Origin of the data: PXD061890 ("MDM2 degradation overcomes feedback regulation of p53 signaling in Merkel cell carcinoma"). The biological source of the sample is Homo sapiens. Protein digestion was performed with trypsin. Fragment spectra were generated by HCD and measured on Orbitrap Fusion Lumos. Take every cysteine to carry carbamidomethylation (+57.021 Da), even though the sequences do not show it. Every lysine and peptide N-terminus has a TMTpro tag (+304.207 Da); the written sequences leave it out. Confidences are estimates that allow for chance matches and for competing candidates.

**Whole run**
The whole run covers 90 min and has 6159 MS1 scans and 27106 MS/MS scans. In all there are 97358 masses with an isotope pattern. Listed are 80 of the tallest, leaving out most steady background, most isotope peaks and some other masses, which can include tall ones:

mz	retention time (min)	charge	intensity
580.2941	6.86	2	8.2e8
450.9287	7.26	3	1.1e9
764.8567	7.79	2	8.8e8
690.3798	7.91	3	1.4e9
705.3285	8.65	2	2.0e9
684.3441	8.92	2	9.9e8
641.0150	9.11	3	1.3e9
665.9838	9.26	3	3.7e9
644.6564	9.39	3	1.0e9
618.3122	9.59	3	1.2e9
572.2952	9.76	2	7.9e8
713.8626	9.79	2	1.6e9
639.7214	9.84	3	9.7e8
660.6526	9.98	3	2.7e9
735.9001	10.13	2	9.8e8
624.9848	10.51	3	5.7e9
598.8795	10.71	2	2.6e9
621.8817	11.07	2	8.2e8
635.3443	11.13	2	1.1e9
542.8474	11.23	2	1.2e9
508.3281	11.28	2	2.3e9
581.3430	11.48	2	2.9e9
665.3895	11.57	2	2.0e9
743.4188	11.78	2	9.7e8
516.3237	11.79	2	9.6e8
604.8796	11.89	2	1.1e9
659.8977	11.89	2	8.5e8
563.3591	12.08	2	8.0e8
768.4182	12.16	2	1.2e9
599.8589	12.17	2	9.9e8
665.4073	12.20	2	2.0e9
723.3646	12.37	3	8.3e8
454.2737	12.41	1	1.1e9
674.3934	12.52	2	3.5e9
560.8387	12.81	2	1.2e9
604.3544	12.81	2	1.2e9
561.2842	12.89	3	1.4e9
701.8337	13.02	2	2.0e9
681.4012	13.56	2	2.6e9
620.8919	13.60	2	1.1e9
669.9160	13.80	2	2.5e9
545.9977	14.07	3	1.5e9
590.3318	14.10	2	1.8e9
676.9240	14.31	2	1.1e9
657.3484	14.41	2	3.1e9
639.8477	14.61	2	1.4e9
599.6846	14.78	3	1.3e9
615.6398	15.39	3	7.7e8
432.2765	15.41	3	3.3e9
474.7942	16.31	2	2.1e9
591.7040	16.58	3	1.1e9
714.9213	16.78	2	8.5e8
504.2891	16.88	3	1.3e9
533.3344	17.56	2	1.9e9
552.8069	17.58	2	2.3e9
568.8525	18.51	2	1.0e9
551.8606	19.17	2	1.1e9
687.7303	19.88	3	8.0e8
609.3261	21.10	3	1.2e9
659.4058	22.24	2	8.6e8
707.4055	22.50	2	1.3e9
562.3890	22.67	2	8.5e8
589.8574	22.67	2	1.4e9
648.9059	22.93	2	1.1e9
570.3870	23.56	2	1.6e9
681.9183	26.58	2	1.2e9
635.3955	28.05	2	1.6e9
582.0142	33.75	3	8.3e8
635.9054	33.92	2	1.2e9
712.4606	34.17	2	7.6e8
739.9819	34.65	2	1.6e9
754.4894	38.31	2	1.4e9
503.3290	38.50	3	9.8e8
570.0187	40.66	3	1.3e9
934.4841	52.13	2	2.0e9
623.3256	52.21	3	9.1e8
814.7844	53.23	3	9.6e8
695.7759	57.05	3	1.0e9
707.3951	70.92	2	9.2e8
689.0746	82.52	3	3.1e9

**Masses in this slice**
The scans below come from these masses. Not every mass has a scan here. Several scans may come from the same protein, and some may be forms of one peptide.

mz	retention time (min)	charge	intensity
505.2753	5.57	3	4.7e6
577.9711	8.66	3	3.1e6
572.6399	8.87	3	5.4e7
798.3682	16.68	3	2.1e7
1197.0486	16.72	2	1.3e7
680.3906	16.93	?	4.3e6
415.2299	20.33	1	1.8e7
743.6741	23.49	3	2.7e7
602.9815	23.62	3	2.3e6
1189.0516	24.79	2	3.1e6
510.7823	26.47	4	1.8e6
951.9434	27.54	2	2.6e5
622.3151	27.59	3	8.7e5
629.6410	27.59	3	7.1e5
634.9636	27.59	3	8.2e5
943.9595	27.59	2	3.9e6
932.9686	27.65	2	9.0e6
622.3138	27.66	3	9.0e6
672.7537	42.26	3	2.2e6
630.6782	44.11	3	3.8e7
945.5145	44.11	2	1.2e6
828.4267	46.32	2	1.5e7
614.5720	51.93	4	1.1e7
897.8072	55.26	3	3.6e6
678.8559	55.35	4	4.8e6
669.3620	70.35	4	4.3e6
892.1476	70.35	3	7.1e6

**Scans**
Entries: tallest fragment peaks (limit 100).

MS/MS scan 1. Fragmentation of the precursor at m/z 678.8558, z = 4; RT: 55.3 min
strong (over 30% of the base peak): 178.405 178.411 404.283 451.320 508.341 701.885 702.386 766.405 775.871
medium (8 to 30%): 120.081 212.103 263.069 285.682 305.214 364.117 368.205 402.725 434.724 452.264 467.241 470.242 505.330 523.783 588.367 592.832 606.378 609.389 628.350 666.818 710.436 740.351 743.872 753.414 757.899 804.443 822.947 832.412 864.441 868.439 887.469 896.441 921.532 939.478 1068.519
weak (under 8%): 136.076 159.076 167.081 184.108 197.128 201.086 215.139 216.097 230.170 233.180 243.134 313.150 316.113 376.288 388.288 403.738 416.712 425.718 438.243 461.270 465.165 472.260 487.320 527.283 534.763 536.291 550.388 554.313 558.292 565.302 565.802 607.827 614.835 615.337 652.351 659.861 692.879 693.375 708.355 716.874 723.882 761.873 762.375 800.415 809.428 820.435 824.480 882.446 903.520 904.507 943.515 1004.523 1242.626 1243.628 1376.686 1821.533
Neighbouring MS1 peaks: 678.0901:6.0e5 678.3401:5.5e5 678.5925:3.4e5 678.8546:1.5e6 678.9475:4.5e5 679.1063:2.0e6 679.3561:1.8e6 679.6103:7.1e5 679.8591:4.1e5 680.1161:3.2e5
Likeliest peptide: unknown

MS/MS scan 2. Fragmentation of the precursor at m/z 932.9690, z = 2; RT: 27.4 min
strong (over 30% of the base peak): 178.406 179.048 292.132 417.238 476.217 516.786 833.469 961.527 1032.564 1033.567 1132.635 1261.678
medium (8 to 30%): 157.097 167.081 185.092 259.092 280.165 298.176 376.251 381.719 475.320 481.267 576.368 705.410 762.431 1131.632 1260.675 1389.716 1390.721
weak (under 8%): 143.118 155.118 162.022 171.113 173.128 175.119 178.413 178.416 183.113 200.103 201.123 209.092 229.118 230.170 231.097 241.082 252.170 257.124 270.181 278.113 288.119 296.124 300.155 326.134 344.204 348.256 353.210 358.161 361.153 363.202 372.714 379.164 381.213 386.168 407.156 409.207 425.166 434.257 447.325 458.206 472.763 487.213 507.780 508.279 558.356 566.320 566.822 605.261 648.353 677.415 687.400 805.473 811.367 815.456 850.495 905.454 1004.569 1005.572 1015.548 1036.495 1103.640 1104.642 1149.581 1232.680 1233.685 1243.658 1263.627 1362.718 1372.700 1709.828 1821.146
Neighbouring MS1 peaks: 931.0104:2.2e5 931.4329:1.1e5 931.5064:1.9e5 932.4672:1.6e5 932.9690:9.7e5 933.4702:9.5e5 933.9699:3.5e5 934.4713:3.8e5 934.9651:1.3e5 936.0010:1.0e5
Likeliest peptide: AVTEGAQAVEEPSIC
Confidence in the match: very strong
Could also be: none
Peak labels: internal AV-CO 143.118; internal PS-CO 157.097; internal PS-H2O 167.081; internal AV 171.113; internal VT-CO 173.128; y1 179.048; internal VT-H2O 183.113; internal PS 185.092; internal AQ 200.103; internal VT 201.123; internal VE 229.118; internal TE 231.097; internal EE-H2O 241.082; internal GAQ 257.124; internal EE 259.092; internal PSI-H2O 280.165; internal TEG 288.119; y2 292.132; internal PSI 298.176; internal AVE 300.155; a1 348.256; internal VEE 358.161; y3-H2O 361.153; b1 376.251; y3 379.164; internal EGAQ 386.168; a2 447.325; y4-H2O 458.206; b2 475.320; y4 476.217; b3-H2O 558.356; b3 576.368; y5 605.261; a4 677.415; b4-H2O 687.400; b4 705.410; b5 762.431; a6 805.473; b6-H2O 815.456; b6 833.469; b7 961.527; a8 1004.569; b8 1032.564; b8 iso1 1033.567; a9 1103.640; b9 1131.632; b9 iso1 1132.635; a10 1232.680; a10 iso1 1233.685; b10-NH3 1243.658; b10 1260.675; b11-NH3 1372.700; b11 1389.716

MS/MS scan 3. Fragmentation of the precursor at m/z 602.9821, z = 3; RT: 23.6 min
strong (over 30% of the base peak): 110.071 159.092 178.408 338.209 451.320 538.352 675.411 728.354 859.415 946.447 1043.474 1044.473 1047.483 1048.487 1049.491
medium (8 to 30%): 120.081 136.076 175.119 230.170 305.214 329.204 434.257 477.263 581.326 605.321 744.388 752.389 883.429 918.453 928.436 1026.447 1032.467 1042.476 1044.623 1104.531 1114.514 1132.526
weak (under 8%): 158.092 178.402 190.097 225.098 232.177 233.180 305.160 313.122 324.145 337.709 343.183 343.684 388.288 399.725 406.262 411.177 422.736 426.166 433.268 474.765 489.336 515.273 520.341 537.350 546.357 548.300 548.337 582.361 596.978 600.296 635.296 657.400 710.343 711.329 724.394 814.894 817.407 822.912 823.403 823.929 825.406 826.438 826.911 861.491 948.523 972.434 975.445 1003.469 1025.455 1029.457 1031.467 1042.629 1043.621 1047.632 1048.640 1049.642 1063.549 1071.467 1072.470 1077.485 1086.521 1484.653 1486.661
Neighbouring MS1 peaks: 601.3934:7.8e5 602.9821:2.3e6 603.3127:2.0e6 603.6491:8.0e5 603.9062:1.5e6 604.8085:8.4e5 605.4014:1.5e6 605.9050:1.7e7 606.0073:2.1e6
Likeliest peptide: EFYDSWHSK
Confidence in the match: very strong
Could also be: none
Peak labels: imm H 110.071; imm F 120.081; imm Y 136.076; imm W 159.092; internal HS 225.098; cleaved tag 305.214; internal WH 324.145; y3-H2O²⁺ 329.204; y3²⁺ 338.209; a1 406.262; internal SWH 411.177; y4-NH3²⁺ 422.736; internal FYD 426.166; b1 434.257; y1 451.320; y5²⁺ 474.765; y2-H2O 520.341; y2 538.352; b2 581.326; prec-H2O³⁺ 596.978; b7²⁺ 635.296; y3-H2O 657.400; y3 675.411; b3 744.388; b4 859.415; y4 861.491; a5 918.453; b5-H2O 928.436; b5 946.447; y5 948.523; y6 1063.549; a6 1104.531; b6-H2O 1114.514; b6 1132.526

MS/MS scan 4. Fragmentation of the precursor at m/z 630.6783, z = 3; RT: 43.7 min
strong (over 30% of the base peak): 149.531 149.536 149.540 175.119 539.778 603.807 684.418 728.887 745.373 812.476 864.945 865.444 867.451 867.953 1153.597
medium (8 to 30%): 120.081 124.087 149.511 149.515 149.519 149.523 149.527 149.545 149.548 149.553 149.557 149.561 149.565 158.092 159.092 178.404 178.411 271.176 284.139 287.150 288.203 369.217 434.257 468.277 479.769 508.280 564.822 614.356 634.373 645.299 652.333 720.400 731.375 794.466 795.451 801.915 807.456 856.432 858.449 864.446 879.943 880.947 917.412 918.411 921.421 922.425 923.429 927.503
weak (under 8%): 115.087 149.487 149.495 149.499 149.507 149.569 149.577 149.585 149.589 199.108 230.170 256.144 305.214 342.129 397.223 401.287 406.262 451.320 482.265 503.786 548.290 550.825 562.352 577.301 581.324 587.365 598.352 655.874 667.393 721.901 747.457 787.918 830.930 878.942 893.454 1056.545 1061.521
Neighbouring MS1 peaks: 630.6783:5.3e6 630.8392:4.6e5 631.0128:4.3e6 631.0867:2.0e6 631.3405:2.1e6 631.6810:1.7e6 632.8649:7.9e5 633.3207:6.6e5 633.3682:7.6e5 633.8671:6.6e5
Likeliest peptide: EFRPEDQPWLLR
Confidence in the match: very strong
Could also be: none
Peak labels: imm F 120.081; y1-NH3 158.092; imm W 159.092; y1 175.119; internal PW-CO 256.144; y2-NH3 271.176; internal PW 284.139; y2 288.203; cleaved tag 305.214; internal PED 342.129; b3²⁺ 369.217; internal PWL 397.223; y3 401.287; a1 406.262; b1 434.257; b5²⁺ 482.265; b6²⁺ 539.778; y9²⁺ 577.301; b2 581.324; y4 587.365; b7²⁺ 603.807; b8²⁺ 652.333; y5-NH3 667.393; y5 684.418; b3-NH3 720.400; y11²⁺ 728.887; b9²⁺ 745.373; y6-NH3 795.451; b10²⁺ 801.915; y6 812.476; b11²⁺ 858.449; y7 927.503; y8 1056.545; b6-NH3 1061.521; y9 1153.597

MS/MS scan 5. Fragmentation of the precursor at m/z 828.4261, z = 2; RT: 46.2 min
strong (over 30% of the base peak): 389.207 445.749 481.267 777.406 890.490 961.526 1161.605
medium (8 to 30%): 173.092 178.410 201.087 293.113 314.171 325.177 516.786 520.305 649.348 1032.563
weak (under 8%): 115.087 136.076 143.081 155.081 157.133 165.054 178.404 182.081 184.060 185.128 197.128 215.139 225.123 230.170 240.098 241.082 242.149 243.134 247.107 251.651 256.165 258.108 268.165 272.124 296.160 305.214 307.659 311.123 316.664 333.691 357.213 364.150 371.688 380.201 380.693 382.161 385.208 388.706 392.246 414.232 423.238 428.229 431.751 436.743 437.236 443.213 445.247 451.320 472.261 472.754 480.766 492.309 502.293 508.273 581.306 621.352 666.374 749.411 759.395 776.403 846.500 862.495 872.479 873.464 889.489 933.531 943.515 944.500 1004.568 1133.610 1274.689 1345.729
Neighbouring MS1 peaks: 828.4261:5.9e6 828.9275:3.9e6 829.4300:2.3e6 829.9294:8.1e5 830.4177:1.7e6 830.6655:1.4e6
Likeliest peptide: SQEQLAAELAEY
Confidence in the match: very strong
Could also be: none
Peak labels: internal AA-CO 115.087; imm Y 136.076; internal AA 143.081; internal LA-CO 157.133; internal AE-CO 173.092; y1 182.081; internal LA 185.128; internal AE 201.087; internal EL-CO 215.139; internal EL-H2O 225.123; internal QE-H2O 240.098; internal QL 242.149; internal EL 243.134; internal LAA 256.165; internal QE 258.108; internal AAE 272.124; y2-H2O 293.113; internal AEL-H2O 296.160; cleaved tag 305.214; y2 311.123; internal AEL 314.171; y3-H2O 364.150; y3 382.161; internal LAAE 385.208; b1 392.246; internal ELAE 443.213; a2 492.309; b2-H2O 502.293; b2 520.305; a3 621.352; b3 649.348; a4 749.411; b4-H2O 759.395; b4 777.406; a5 862.495; b5-H2O 872.479; b5-NH3 873.464; b5 890.490; a6 933.531; b6-H2O 943.515; b6-NH3 944.500; b6 961.526; a7 1004.568; b7 1032.563; a8 1133.610; b8 1161.605; b9 1274.689; b10 1345.729

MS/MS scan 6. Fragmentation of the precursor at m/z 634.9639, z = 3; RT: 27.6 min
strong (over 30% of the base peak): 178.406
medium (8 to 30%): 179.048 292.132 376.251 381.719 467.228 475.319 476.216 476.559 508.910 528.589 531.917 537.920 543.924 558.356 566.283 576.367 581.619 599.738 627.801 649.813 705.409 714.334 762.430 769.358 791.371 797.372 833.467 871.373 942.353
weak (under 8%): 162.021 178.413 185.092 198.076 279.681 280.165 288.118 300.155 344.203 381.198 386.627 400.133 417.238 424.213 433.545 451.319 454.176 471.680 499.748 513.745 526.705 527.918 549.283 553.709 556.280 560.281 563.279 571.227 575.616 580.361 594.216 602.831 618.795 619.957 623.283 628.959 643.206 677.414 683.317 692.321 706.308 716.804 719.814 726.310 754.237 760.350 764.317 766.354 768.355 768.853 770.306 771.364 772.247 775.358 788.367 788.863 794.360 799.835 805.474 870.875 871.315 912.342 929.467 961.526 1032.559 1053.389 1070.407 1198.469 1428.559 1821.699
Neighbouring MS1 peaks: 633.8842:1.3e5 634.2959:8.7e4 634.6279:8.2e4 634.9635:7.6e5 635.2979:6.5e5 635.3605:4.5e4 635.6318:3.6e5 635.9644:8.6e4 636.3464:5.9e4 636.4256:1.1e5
Compared with scan 2, the neutral mass is about 37.95 Da heavier. Shared peaks include that scan's b4, b5, b6, b7, b8, y1, y2 and y4. Shifted by that mass: that scan's y5 to 643.206.
Likeliest peptide: AVTEGAQAVEEPSIC, carrying a calcium ion in place of two protons (+37.947 Da) at an undetermined site
Confidence in the match: strong
Could also be: none
Peak labels: y1 179.048; internal TEG 288.118; y2 292.132; internal AVE 300.155; b1 376.251; b2 475.319; y4 476.216; b3-H2O 558.356; b3 576.367; prec-H2O³⁺ 628.959; y5 643.206; a4 677.414; b4 705.409; y6-H2O 754.237; b5 762.430; y6 772.247; a6 805.474; b6 833.467; y7 871.315; y8 942.353; b7 961.526; b8 1032.559; y9-NH3 1053.389; y9 1070.407; y11 1198.469; y13 1428.559

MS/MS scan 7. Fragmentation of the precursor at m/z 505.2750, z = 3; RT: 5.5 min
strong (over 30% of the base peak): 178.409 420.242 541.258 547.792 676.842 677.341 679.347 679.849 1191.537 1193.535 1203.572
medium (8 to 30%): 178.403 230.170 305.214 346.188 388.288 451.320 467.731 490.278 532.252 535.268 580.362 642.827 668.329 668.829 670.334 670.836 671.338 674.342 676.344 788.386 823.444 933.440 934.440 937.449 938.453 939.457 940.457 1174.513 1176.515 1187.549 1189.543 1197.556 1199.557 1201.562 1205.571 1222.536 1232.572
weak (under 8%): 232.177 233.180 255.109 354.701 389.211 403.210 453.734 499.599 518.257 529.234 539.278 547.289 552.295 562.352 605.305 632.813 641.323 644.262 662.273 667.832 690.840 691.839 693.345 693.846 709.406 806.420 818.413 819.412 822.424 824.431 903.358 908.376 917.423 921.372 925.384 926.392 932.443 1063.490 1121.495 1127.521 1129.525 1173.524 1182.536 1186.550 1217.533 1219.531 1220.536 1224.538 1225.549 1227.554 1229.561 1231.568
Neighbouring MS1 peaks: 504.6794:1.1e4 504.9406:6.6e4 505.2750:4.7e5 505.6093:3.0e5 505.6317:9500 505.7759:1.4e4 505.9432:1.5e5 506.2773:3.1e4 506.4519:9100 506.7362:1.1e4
Likeliest peptide: DDRNEEK
Confidence in the match: very strong
Could also be: none
Peak labels: cleaved tag 305.214; b3²⁺ 346.188; b4²⁺ 403.210; b1 420.242; y1 451.320; b5²⁺ 467.731; y5²⁺ 490.278; prec-NH3³⁺ 499.599; internal RNEE 529.234; b6²⁺ 532.252; b2 535.268; y6-NH3²⁺ 539.278; y6²⁺ 547.792; y2-H2O 562.352; y2 580.362; b3-NH3 674.342; y3 709.406; b4-NH3 788.386; y4-NH3 806.420; y4 823.444; b5-NH3 917.423; b6 1063.490

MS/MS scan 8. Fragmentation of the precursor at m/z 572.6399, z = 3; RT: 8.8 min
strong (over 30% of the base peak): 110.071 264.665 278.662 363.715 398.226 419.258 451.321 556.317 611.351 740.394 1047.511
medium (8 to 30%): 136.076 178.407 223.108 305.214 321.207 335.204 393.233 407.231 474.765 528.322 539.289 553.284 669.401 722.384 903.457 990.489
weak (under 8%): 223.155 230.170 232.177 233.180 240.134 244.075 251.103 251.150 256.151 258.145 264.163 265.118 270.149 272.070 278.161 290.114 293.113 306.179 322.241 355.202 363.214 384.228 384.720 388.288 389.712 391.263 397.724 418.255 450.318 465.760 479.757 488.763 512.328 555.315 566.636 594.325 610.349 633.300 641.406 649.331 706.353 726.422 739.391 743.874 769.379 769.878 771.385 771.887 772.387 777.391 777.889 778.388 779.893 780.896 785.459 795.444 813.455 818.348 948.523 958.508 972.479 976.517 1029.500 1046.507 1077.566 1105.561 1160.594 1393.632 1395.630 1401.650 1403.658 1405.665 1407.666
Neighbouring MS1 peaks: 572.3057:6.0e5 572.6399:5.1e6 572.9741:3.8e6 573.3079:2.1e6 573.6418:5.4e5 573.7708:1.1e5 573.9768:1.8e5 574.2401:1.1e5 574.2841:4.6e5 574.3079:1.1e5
Likeliest peptide: NHLGSYECK
Confidence in the match: very strong
Could also be: none
Peak labels: imm H 110.071; imm Y 136.076; internal SY-CO 223.108; internal HL-CO 223.155; internal LGS-H2O 240.134; internal SY 251.103; internal HL 251.150; internal LGS 258.145; internal YE-CO 265.118; b2-NH3²⁺ 270.149; b2²⁺ 278.662; internal YE 293.113; cleaved tag 305.214; y2²⁺ 306.179; b3²⁺ 335.204; b4-NH3²⁺ 355.202; b4²⁺ 363.715; a1 391.263; b5-H2O²⁺ 398.226; b5²⁺ 407.231; b1 419.258; y1 451.321; b6-H2O²⁺ 479.757; b6²⁺ 488.763; a2 528.322; b2-NH3 539.289; b7²⁺ 553.284; b2 556.317; prec-H2O³⁺ 566.636; y2-NH3 594.325; y2 611.351; b8²⁺ 633.300; a3 641.406; y8²⁺ 649.331; b3 669.401; y3-H2O 722.384; b4 726.422; y3 740.394; a5 785.459; b5-H2O 795.444; b5 813.455; y4 903.457; a6 948.523; b6-H2O 958.508; y5-H2O 972.479; b6 976.517; y5 990.489; y6-H2O 1029.500; y6 1047.511; a7 1077.566; b7 1105.561; y7 1160.594

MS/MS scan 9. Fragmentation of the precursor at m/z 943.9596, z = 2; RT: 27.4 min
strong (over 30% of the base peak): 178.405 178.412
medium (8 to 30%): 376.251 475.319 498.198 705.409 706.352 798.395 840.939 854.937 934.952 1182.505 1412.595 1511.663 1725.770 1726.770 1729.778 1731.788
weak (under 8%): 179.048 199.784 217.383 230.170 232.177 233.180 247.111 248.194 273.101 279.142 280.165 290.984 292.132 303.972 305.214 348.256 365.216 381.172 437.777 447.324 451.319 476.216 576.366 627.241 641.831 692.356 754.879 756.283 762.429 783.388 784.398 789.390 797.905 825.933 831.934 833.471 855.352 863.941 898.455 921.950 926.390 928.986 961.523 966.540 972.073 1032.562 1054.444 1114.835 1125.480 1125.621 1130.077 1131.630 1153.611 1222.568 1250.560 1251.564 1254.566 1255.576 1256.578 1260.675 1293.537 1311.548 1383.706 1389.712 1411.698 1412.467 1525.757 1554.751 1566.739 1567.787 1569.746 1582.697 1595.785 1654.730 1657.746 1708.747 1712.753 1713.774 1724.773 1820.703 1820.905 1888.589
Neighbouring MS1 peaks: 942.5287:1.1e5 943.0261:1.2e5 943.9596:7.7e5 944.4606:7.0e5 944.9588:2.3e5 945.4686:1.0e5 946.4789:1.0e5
Compared with scan 2, the neutral mass is about 21.98 Da heavier. Shared peaks include scan 2's b6, b7, b8, b9, b10, y1, y2 and y4. Shifted by that mass: that scan's b11 to 1411.698, y5 to 627.241.
Likeliest peptide: AVTEGAQAVEEPSIC and a sodium ion in place of a proton (+21.982 Da), position not fixed by the fragments
Confidence in the match: strong
Could also be: none
Peak labels: y1 179.048; y2 292.132; cleaved tag 305.214; a1 348.256; b1 376.251; a2 447.324; b2 475.319; y4 476.216; b3 576.366; y5 627.241; b4 705.409; y6 756.283; b5 762.429; b6 833.471; y7 855.352; y8 926.390; prec-H2O²⁺ 934.952; b7 961.523; b8 1032.562; y9 1054.444; y10 1125.480; b9 1131.630; y11 1182.505; b10 1260.675; y12-H2O 1293.537; y12 1311.548; a11 1383.706; b11 1411.698; y13 1412.595; y14 1511.663; a13 1567.787; b13 1595.785

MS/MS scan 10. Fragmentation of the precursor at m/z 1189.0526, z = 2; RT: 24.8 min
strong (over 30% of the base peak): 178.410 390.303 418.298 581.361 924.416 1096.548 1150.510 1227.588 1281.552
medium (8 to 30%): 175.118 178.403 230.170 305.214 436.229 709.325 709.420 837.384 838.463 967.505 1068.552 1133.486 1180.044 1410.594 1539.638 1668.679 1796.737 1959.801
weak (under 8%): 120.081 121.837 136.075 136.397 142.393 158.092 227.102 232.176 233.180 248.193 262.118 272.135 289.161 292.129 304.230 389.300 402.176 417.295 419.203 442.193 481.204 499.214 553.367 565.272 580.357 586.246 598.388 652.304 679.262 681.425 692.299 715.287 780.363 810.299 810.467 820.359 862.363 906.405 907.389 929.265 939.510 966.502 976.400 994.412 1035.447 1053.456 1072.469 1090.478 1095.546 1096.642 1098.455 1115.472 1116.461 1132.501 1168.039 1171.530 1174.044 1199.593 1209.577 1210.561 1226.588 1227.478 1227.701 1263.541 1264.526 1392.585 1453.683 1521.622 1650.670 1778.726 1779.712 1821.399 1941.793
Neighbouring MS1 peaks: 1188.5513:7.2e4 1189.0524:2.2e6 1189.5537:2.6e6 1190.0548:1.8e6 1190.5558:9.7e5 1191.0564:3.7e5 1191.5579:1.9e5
Likeliest peptide: IYQEEEMPESGAGSEFNR
Confidence in the match: very strong
Could also be: none
Peak labels: imm F 120.081; imm Y 136.075; y1-NH3 158.092; y1 175.118; internal PE 227.102; internal FN 262.118; y2-NH3 272.135; y2 289.161; internal YQ 292.129; cleaved tag 305.214; a1 390.303; b1 418.298; y3-NH3 419.203; y3 436.229; internal PESGA 442.193; internal PESGAG 499.214; a2 553.367; y4 565.272; b2 581.361; y5 652.304; a3 681.425; y6-NH3 692.299; y6 709.325; b3 709.420; y7 780.363; a4 810.467; y8-NH3 820.359; y8 837.384; b4 838.463; y9-H2O 906.405; y9-NH3 907.389; y9 924.416; a5 939.510; b5 967.505; y10-H2O 1035.447; y10 1053.456; a6 1068.552; b6 1096.548; y11-H2O 1132.501; y11-NH3 1133.486; y11 1150.510; prec-H2O²⁺ 1180.044; a7 1199.593; b7-H2O 1209.577; b7-NH3 1210.561; b7 1227.588; y12-H2O 1263.541; y12-NH3 1264.526; y12 1281.552; y13-H2O 1392.585; y13 1410.594; b9 1453.683; y14-H2O 1521.622; y14 1539.638; y15-H2O 1650.670; y15 1668.679; y16-H2O 1778.726; y16-NH3 1779.712; y16 1796.737; y17-H2O 1941.793; y17 1959.801

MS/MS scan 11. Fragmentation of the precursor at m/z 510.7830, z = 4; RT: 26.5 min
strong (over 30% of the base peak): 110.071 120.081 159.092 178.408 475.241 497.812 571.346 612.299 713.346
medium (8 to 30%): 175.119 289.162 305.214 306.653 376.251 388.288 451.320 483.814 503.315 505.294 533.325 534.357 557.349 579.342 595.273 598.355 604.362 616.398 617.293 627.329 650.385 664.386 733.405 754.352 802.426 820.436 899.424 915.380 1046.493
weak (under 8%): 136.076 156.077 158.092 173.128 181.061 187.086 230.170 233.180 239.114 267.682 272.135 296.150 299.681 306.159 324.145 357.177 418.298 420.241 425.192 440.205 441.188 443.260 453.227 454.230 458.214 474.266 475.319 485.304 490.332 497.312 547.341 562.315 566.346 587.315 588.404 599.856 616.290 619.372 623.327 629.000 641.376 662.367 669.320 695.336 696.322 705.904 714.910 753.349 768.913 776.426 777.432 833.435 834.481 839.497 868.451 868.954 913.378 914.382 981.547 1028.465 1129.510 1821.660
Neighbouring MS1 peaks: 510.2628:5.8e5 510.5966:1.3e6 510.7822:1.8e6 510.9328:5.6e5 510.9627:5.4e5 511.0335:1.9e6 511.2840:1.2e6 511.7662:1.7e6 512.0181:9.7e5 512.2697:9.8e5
Likeliest peptide: AEGKFWTHWNR
Confidence in the match: very strong
Could also be: none
Peak labels: imm H 110.071; imm F 120.081; y1-NH3 158.092; imm W 159.092; y1 175.119; internal TH 239.114; y2-NH3 272.135; y2 289.162; internal HW-CO 296.150; cleaved tag 305.214; y4²⁺ 306.653; internal HW 324.145; y5²⁺ 357.177; b1 376.251; internal WTH 425.192; y3-NH3 458.214; y3 475.241; internal GK 490.332; b4²⁺ 497.812; b2 505.294; b3 562.315; b5²⁺ 571.346; y4-NH3 595.273; y4 612.299; internal EGK 619.372; b6²⁺ 664.386; y5-H2O 695.336; y5-NH3 696.322; b7-H2O²⁺ 705.904; y5 713.346; b7²⁺ 714.910; y6 899.424; y7 1046.493

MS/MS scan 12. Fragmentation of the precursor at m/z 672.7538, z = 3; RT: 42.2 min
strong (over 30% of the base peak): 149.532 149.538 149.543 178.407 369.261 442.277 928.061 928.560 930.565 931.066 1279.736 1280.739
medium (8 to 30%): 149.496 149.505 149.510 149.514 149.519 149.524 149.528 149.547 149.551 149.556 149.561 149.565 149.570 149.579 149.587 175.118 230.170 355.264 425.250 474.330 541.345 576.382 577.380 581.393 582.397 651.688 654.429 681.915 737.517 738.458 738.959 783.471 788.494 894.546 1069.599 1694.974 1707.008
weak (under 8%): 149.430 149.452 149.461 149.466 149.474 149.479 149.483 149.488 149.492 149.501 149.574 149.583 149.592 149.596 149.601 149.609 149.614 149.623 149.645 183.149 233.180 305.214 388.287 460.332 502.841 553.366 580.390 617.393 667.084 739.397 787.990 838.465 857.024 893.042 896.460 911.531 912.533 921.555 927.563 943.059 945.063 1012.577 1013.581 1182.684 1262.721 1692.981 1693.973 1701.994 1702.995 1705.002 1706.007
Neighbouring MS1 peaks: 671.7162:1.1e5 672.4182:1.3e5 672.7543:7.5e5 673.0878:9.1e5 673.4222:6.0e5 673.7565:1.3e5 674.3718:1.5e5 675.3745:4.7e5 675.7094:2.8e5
Likeliest peptide: KPLGTQELVPGLR
Confidence in the match: very strong
Could also be: none
Peak labels: y1 175.118; cleaved tag 305.214; b1²⁺ 369.261; y4-NH3 425.250; y4 442.277; b3²⁺ 474.330; b4²⁺ 502.841; y5 541.345; b5²⁺ 553.366; b6²⁺ 617.393; y6 654.429; prec-NH3³⁺ 667.084; b7²⁺ 681.915; b1 737.517; b8²⁺ 738.458; b8²⁺ iso1 738.959; y7 783.471; b9²⁺ 787.990; y8 911.531; y8 iso1 912.533; y9 1012.577; y9 iso1 1013.581; y10 1069.599; y11 1182.684; y12 1279.736; y12 iso1 1280.739

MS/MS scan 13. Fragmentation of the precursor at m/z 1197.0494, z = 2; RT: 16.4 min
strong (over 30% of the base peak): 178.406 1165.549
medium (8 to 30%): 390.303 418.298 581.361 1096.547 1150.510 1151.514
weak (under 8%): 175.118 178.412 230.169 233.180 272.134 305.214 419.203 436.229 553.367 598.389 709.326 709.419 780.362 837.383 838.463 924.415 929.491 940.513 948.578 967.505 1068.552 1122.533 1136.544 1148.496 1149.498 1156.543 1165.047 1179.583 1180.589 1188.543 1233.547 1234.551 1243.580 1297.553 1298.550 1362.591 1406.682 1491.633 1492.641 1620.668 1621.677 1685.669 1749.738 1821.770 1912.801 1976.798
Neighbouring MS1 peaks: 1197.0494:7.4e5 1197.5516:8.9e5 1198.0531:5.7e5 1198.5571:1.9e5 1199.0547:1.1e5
Relative to scan 10, the neutral mass is about 15.99 Da heavier. The peaks in common include that scan's b6, y1, y3, y6, y7, y8, y9 and y11. Moved by the same mass: scan 10's b7 to 1243.580, y12 to 1297.553.
Likeliest peptide: IYQEEEM(+15.99)PESGAGSEFNR
Confidence in the match: very strong
Could also be: none
Peak labels: y1 175.118; y2-NH3 272.134; cleaved tag 305.214; a1 390.303; b1 418.298; y3-NH3 419.203; y3 436.229; a2 553.367; b2 581.361; y6 709.326; b3 709.419; y7 780.362; y8 837.383; b4 838.463; y9 924.415; b5 967.505; a6 1068.552; b6 1096.547; y11 1150.510; y11 iso1 1151.514; prec-CH4SO²⁺ 1165.047; b7-CH4SO 1179.583; b7-CH4SO iso1 1180.589; prec-NH3²⁺ 1188.543; y12-CH4SO 1233.547; b7 1243.580; y12 1297.553; y12 iso1 1298.550; y13-CH4SO 1362.591; y14-CH4SO 1491.633; y14-CH4SO iso1 1492.641; y15-CH4SO 1620.668

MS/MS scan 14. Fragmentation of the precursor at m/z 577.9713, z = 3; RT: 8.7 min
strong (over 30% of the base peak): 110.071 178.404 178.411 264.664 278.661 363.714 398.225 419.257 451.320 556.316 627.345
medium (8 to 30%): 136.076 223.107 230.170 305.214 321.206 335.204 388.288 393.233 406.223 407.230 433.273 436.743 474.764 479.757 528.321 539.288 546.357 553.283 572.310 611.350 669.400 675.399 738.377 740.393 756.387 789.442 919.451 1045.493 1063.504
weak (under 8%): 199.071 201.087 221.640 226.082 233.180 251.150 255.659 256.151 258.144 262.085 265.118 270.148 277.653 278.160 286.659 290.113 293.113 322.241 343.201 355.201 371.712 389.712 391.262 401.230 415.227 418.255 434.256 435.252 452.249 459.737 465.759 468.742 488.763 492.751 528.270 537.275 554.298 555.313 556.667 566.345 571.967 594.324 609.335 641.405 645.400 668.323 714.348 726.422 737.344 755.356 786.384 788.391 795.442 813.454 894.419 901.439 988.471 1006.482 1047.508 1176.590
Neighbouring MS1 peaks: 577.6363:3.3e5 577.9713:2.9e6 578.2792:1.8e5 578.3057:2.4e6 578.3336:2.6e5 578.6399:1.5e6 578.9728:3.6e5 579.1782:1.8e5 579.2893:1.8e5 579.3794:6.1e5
Likeliest peptide: no reliable match

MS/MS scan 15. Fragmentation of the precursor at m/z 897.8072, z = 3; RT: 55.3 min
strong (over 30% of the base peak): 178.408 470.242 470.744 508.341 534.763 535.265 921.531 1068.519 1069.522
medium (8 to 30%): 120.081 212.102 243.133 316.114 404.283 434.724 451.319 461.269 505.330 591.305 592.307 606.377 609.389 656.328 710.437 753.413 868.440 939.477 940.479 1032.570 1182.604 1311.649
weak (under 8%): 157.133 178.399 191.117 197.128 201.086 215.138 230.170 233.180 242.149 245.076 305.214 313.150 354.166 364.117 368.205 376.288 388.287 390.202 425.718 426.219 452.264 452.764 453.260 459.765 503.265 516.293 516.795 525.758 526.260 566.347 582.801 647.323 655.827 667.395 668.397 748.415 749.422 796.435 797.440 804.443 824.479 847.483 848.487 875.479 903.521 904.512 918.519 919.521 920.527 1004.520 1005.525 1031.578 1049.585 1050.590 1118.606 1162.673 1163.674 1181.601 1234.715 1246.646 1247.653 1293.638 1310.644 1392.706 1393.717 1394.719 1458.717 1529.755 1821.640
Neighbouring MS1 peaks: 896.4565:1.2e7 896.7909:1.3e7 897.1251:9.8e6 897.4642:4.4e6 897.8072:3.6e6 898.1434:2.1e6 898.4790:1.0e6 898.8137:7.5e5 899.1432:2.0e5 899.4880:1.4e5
Likeliest peptide: no confident match

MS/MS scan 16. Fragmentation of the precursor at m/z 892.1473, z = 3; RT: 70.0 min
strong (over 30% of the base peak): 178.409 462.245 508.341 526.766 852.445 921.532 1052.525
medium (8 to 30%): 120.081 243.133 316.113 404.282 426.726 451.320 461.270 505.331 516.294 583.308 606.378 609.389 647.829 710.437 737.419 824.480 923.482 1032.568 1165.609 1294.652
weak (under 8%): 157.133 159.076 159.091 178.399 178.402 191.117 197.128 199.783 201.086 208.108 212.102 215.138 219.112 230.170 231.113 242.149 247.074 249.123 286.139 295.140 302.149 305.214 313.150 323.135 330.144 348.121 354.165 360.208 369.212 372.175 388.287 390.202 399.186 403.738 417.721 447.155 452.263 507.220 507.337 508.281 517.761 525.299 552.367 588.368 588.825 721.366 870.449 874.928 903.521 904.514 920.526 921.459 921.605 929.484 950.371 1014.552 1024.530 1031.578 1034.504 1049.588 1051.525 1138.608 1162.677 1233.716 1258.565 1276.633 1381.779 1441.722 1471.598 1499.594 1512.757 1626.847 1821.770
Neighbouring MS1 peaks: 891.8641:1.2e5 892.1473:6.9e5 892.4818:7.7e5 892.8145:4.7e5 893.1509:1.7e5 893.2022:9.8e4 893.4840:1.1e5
Likeliest peptide: VTTMDAELEFAIQPNTTGK
Confidence in the match: very strong
Could also be: none
Peak labels: imm F 120.081; internal TG 159.076; internal FA-CO 191.117; internal AE 201.086; internal PN 212.102; internal EL-CO 215.138; internal FA 219.112; internal IQ 242.149; internal EL 243.133; internal MD 247.074; internal PNT-H2O 295.140; cleaved tag 305.214; internal PNT 313.150; internal DAE 316.113; internal TMD 348.121; internal ELE-H2O 354.165; internal ELE 372.175; internal LEF 390.202; y5-H2O²⁺ 403.738; b1 404.282; internal MDAE 447.155; y1 451.320; y6-H2O²⁺ 452.263; y6²⁺ 461.270; b2 505.331; y2 508.341; y7-H2O²⁺ 516.294; y7²⁺ 525.299; b3-H2O 588.368; b3 606.378; y3 609.389; y4 710.437; b4 737.419; y5 824.480; b5 852.445; y6-H2O 903.521; y6-NH3 904.514; y6 921.532; b6 923.482; a7 1024.530; y7-H2O 1031.578; y7-NH3 1032.568; y7 1049.588; b7 1052.525; y8 1162.677; b8 1165.609; y9 1233.716; b9-H2O 1276.633; b9 1294.652; b10 1441.722; b11 1512.757

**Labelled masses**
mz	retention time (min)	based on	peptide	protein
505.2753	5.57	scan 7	DDRNEEK	EZR
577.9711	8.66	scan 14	not assigned	-
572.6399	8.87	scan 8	NHLGSYECK	SF3A2
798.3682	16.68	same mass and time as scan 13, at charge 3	IYQEEEM(+15.99)PESGAGSEFNR	GTF2F1
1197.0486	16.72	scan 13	IYQEEEM(+15.99)PESGAGSEFNR	GTF2F1
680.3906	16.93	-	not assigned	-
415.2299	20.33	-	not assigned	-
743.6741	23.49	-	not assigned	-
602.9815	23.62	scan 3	EFYDSWHSK	MTMR12
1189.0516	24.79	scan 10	IYQEEEMPESGAGSEFNR	GTF2F1
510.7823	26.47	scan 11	AEGKFWTHWNR	SF3A2
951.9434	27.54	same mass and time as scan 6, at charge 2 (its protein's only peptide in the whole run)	AVTEGAQAVEEPSIC with a calcium ion in place of two protons (+37.947 Da) (unlocalised)	NDUFS1 (rests on one peptide)
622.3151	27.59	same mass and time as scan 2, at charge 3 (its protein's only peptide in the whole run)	AVTEGAQAVEEPSIC	NDUFS1 (rests on one peptide)
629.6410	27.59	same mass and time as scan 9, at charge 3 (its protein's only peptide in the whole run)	AVTEGAQAVEEPSIC and a sodium ion in place of a proton (+21.982 Da), position not fixed by the fragments	NDUFS1 (rests on one peptide)
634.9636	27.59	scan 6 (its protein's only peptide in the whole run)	AVTEGAQAVEEPSIC, carrying a calcium ion in place of two protons (+37.947 Da) at an undetermined site	NDUFS1 (rests on one peptide)
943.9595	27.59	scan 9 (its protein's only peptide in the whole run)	AVTEGAQAVEEPSIC plus a sodium ion in place of a proton (+21.982 Da), site not determined	NDUFS1 (rests on one peptide)
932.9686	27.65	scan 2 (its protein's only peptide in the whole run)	AVTEGAQAVEEPSIC	NDUFS1 (rests on one peptide)
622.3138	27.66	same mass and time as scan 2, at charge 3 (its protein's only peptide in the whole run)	AVTEGAQAVEEPSIC	NDUFS1 (rests on one peptide)
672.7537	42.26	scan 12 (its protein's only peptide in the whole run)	KPLGTQELVPGLR	USP19 (rests on one peptide)
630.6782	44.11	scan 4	EFRPEDQPWLLR	GTF2F1
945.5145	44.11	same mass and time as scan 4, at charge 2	EFRPEDQPWLLR	GTF2F1
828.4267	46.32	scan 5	SQEQLAAELAEY	EZR
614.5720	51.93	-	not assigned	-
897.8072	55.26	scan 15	not assigned	-
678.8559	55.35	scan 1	not assigned	-
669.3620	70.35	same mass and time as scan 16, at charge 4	VTTMDAELEFAIQPNTTGK	EZR (or a close relative)
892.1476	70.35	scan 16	VTTMDAELEFAIQPNTTGK	EZR (or a close relative)

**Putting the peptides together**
- Scans 4, 10 and 13: 2 peptides of General transcription factor IIF subunit 1 (GTF2F1, P35269). These scans cover residues 56-73 and 90-101 of its 517 residues.
- Scans 5, 7 and 16: 3 peptides of Ezrin (EZR, P15311). These scans cover residues 9-27, 413-424 and 510-516 of its 586 residues. 1 of the peptides could also come from a close relative.
- Scans 8 and 11: 2 peptides of Splicing factor 3A subunit 2 (SF3A2, Q15428). These scans cover residues 49-57 and 191-201 of its 464 residues.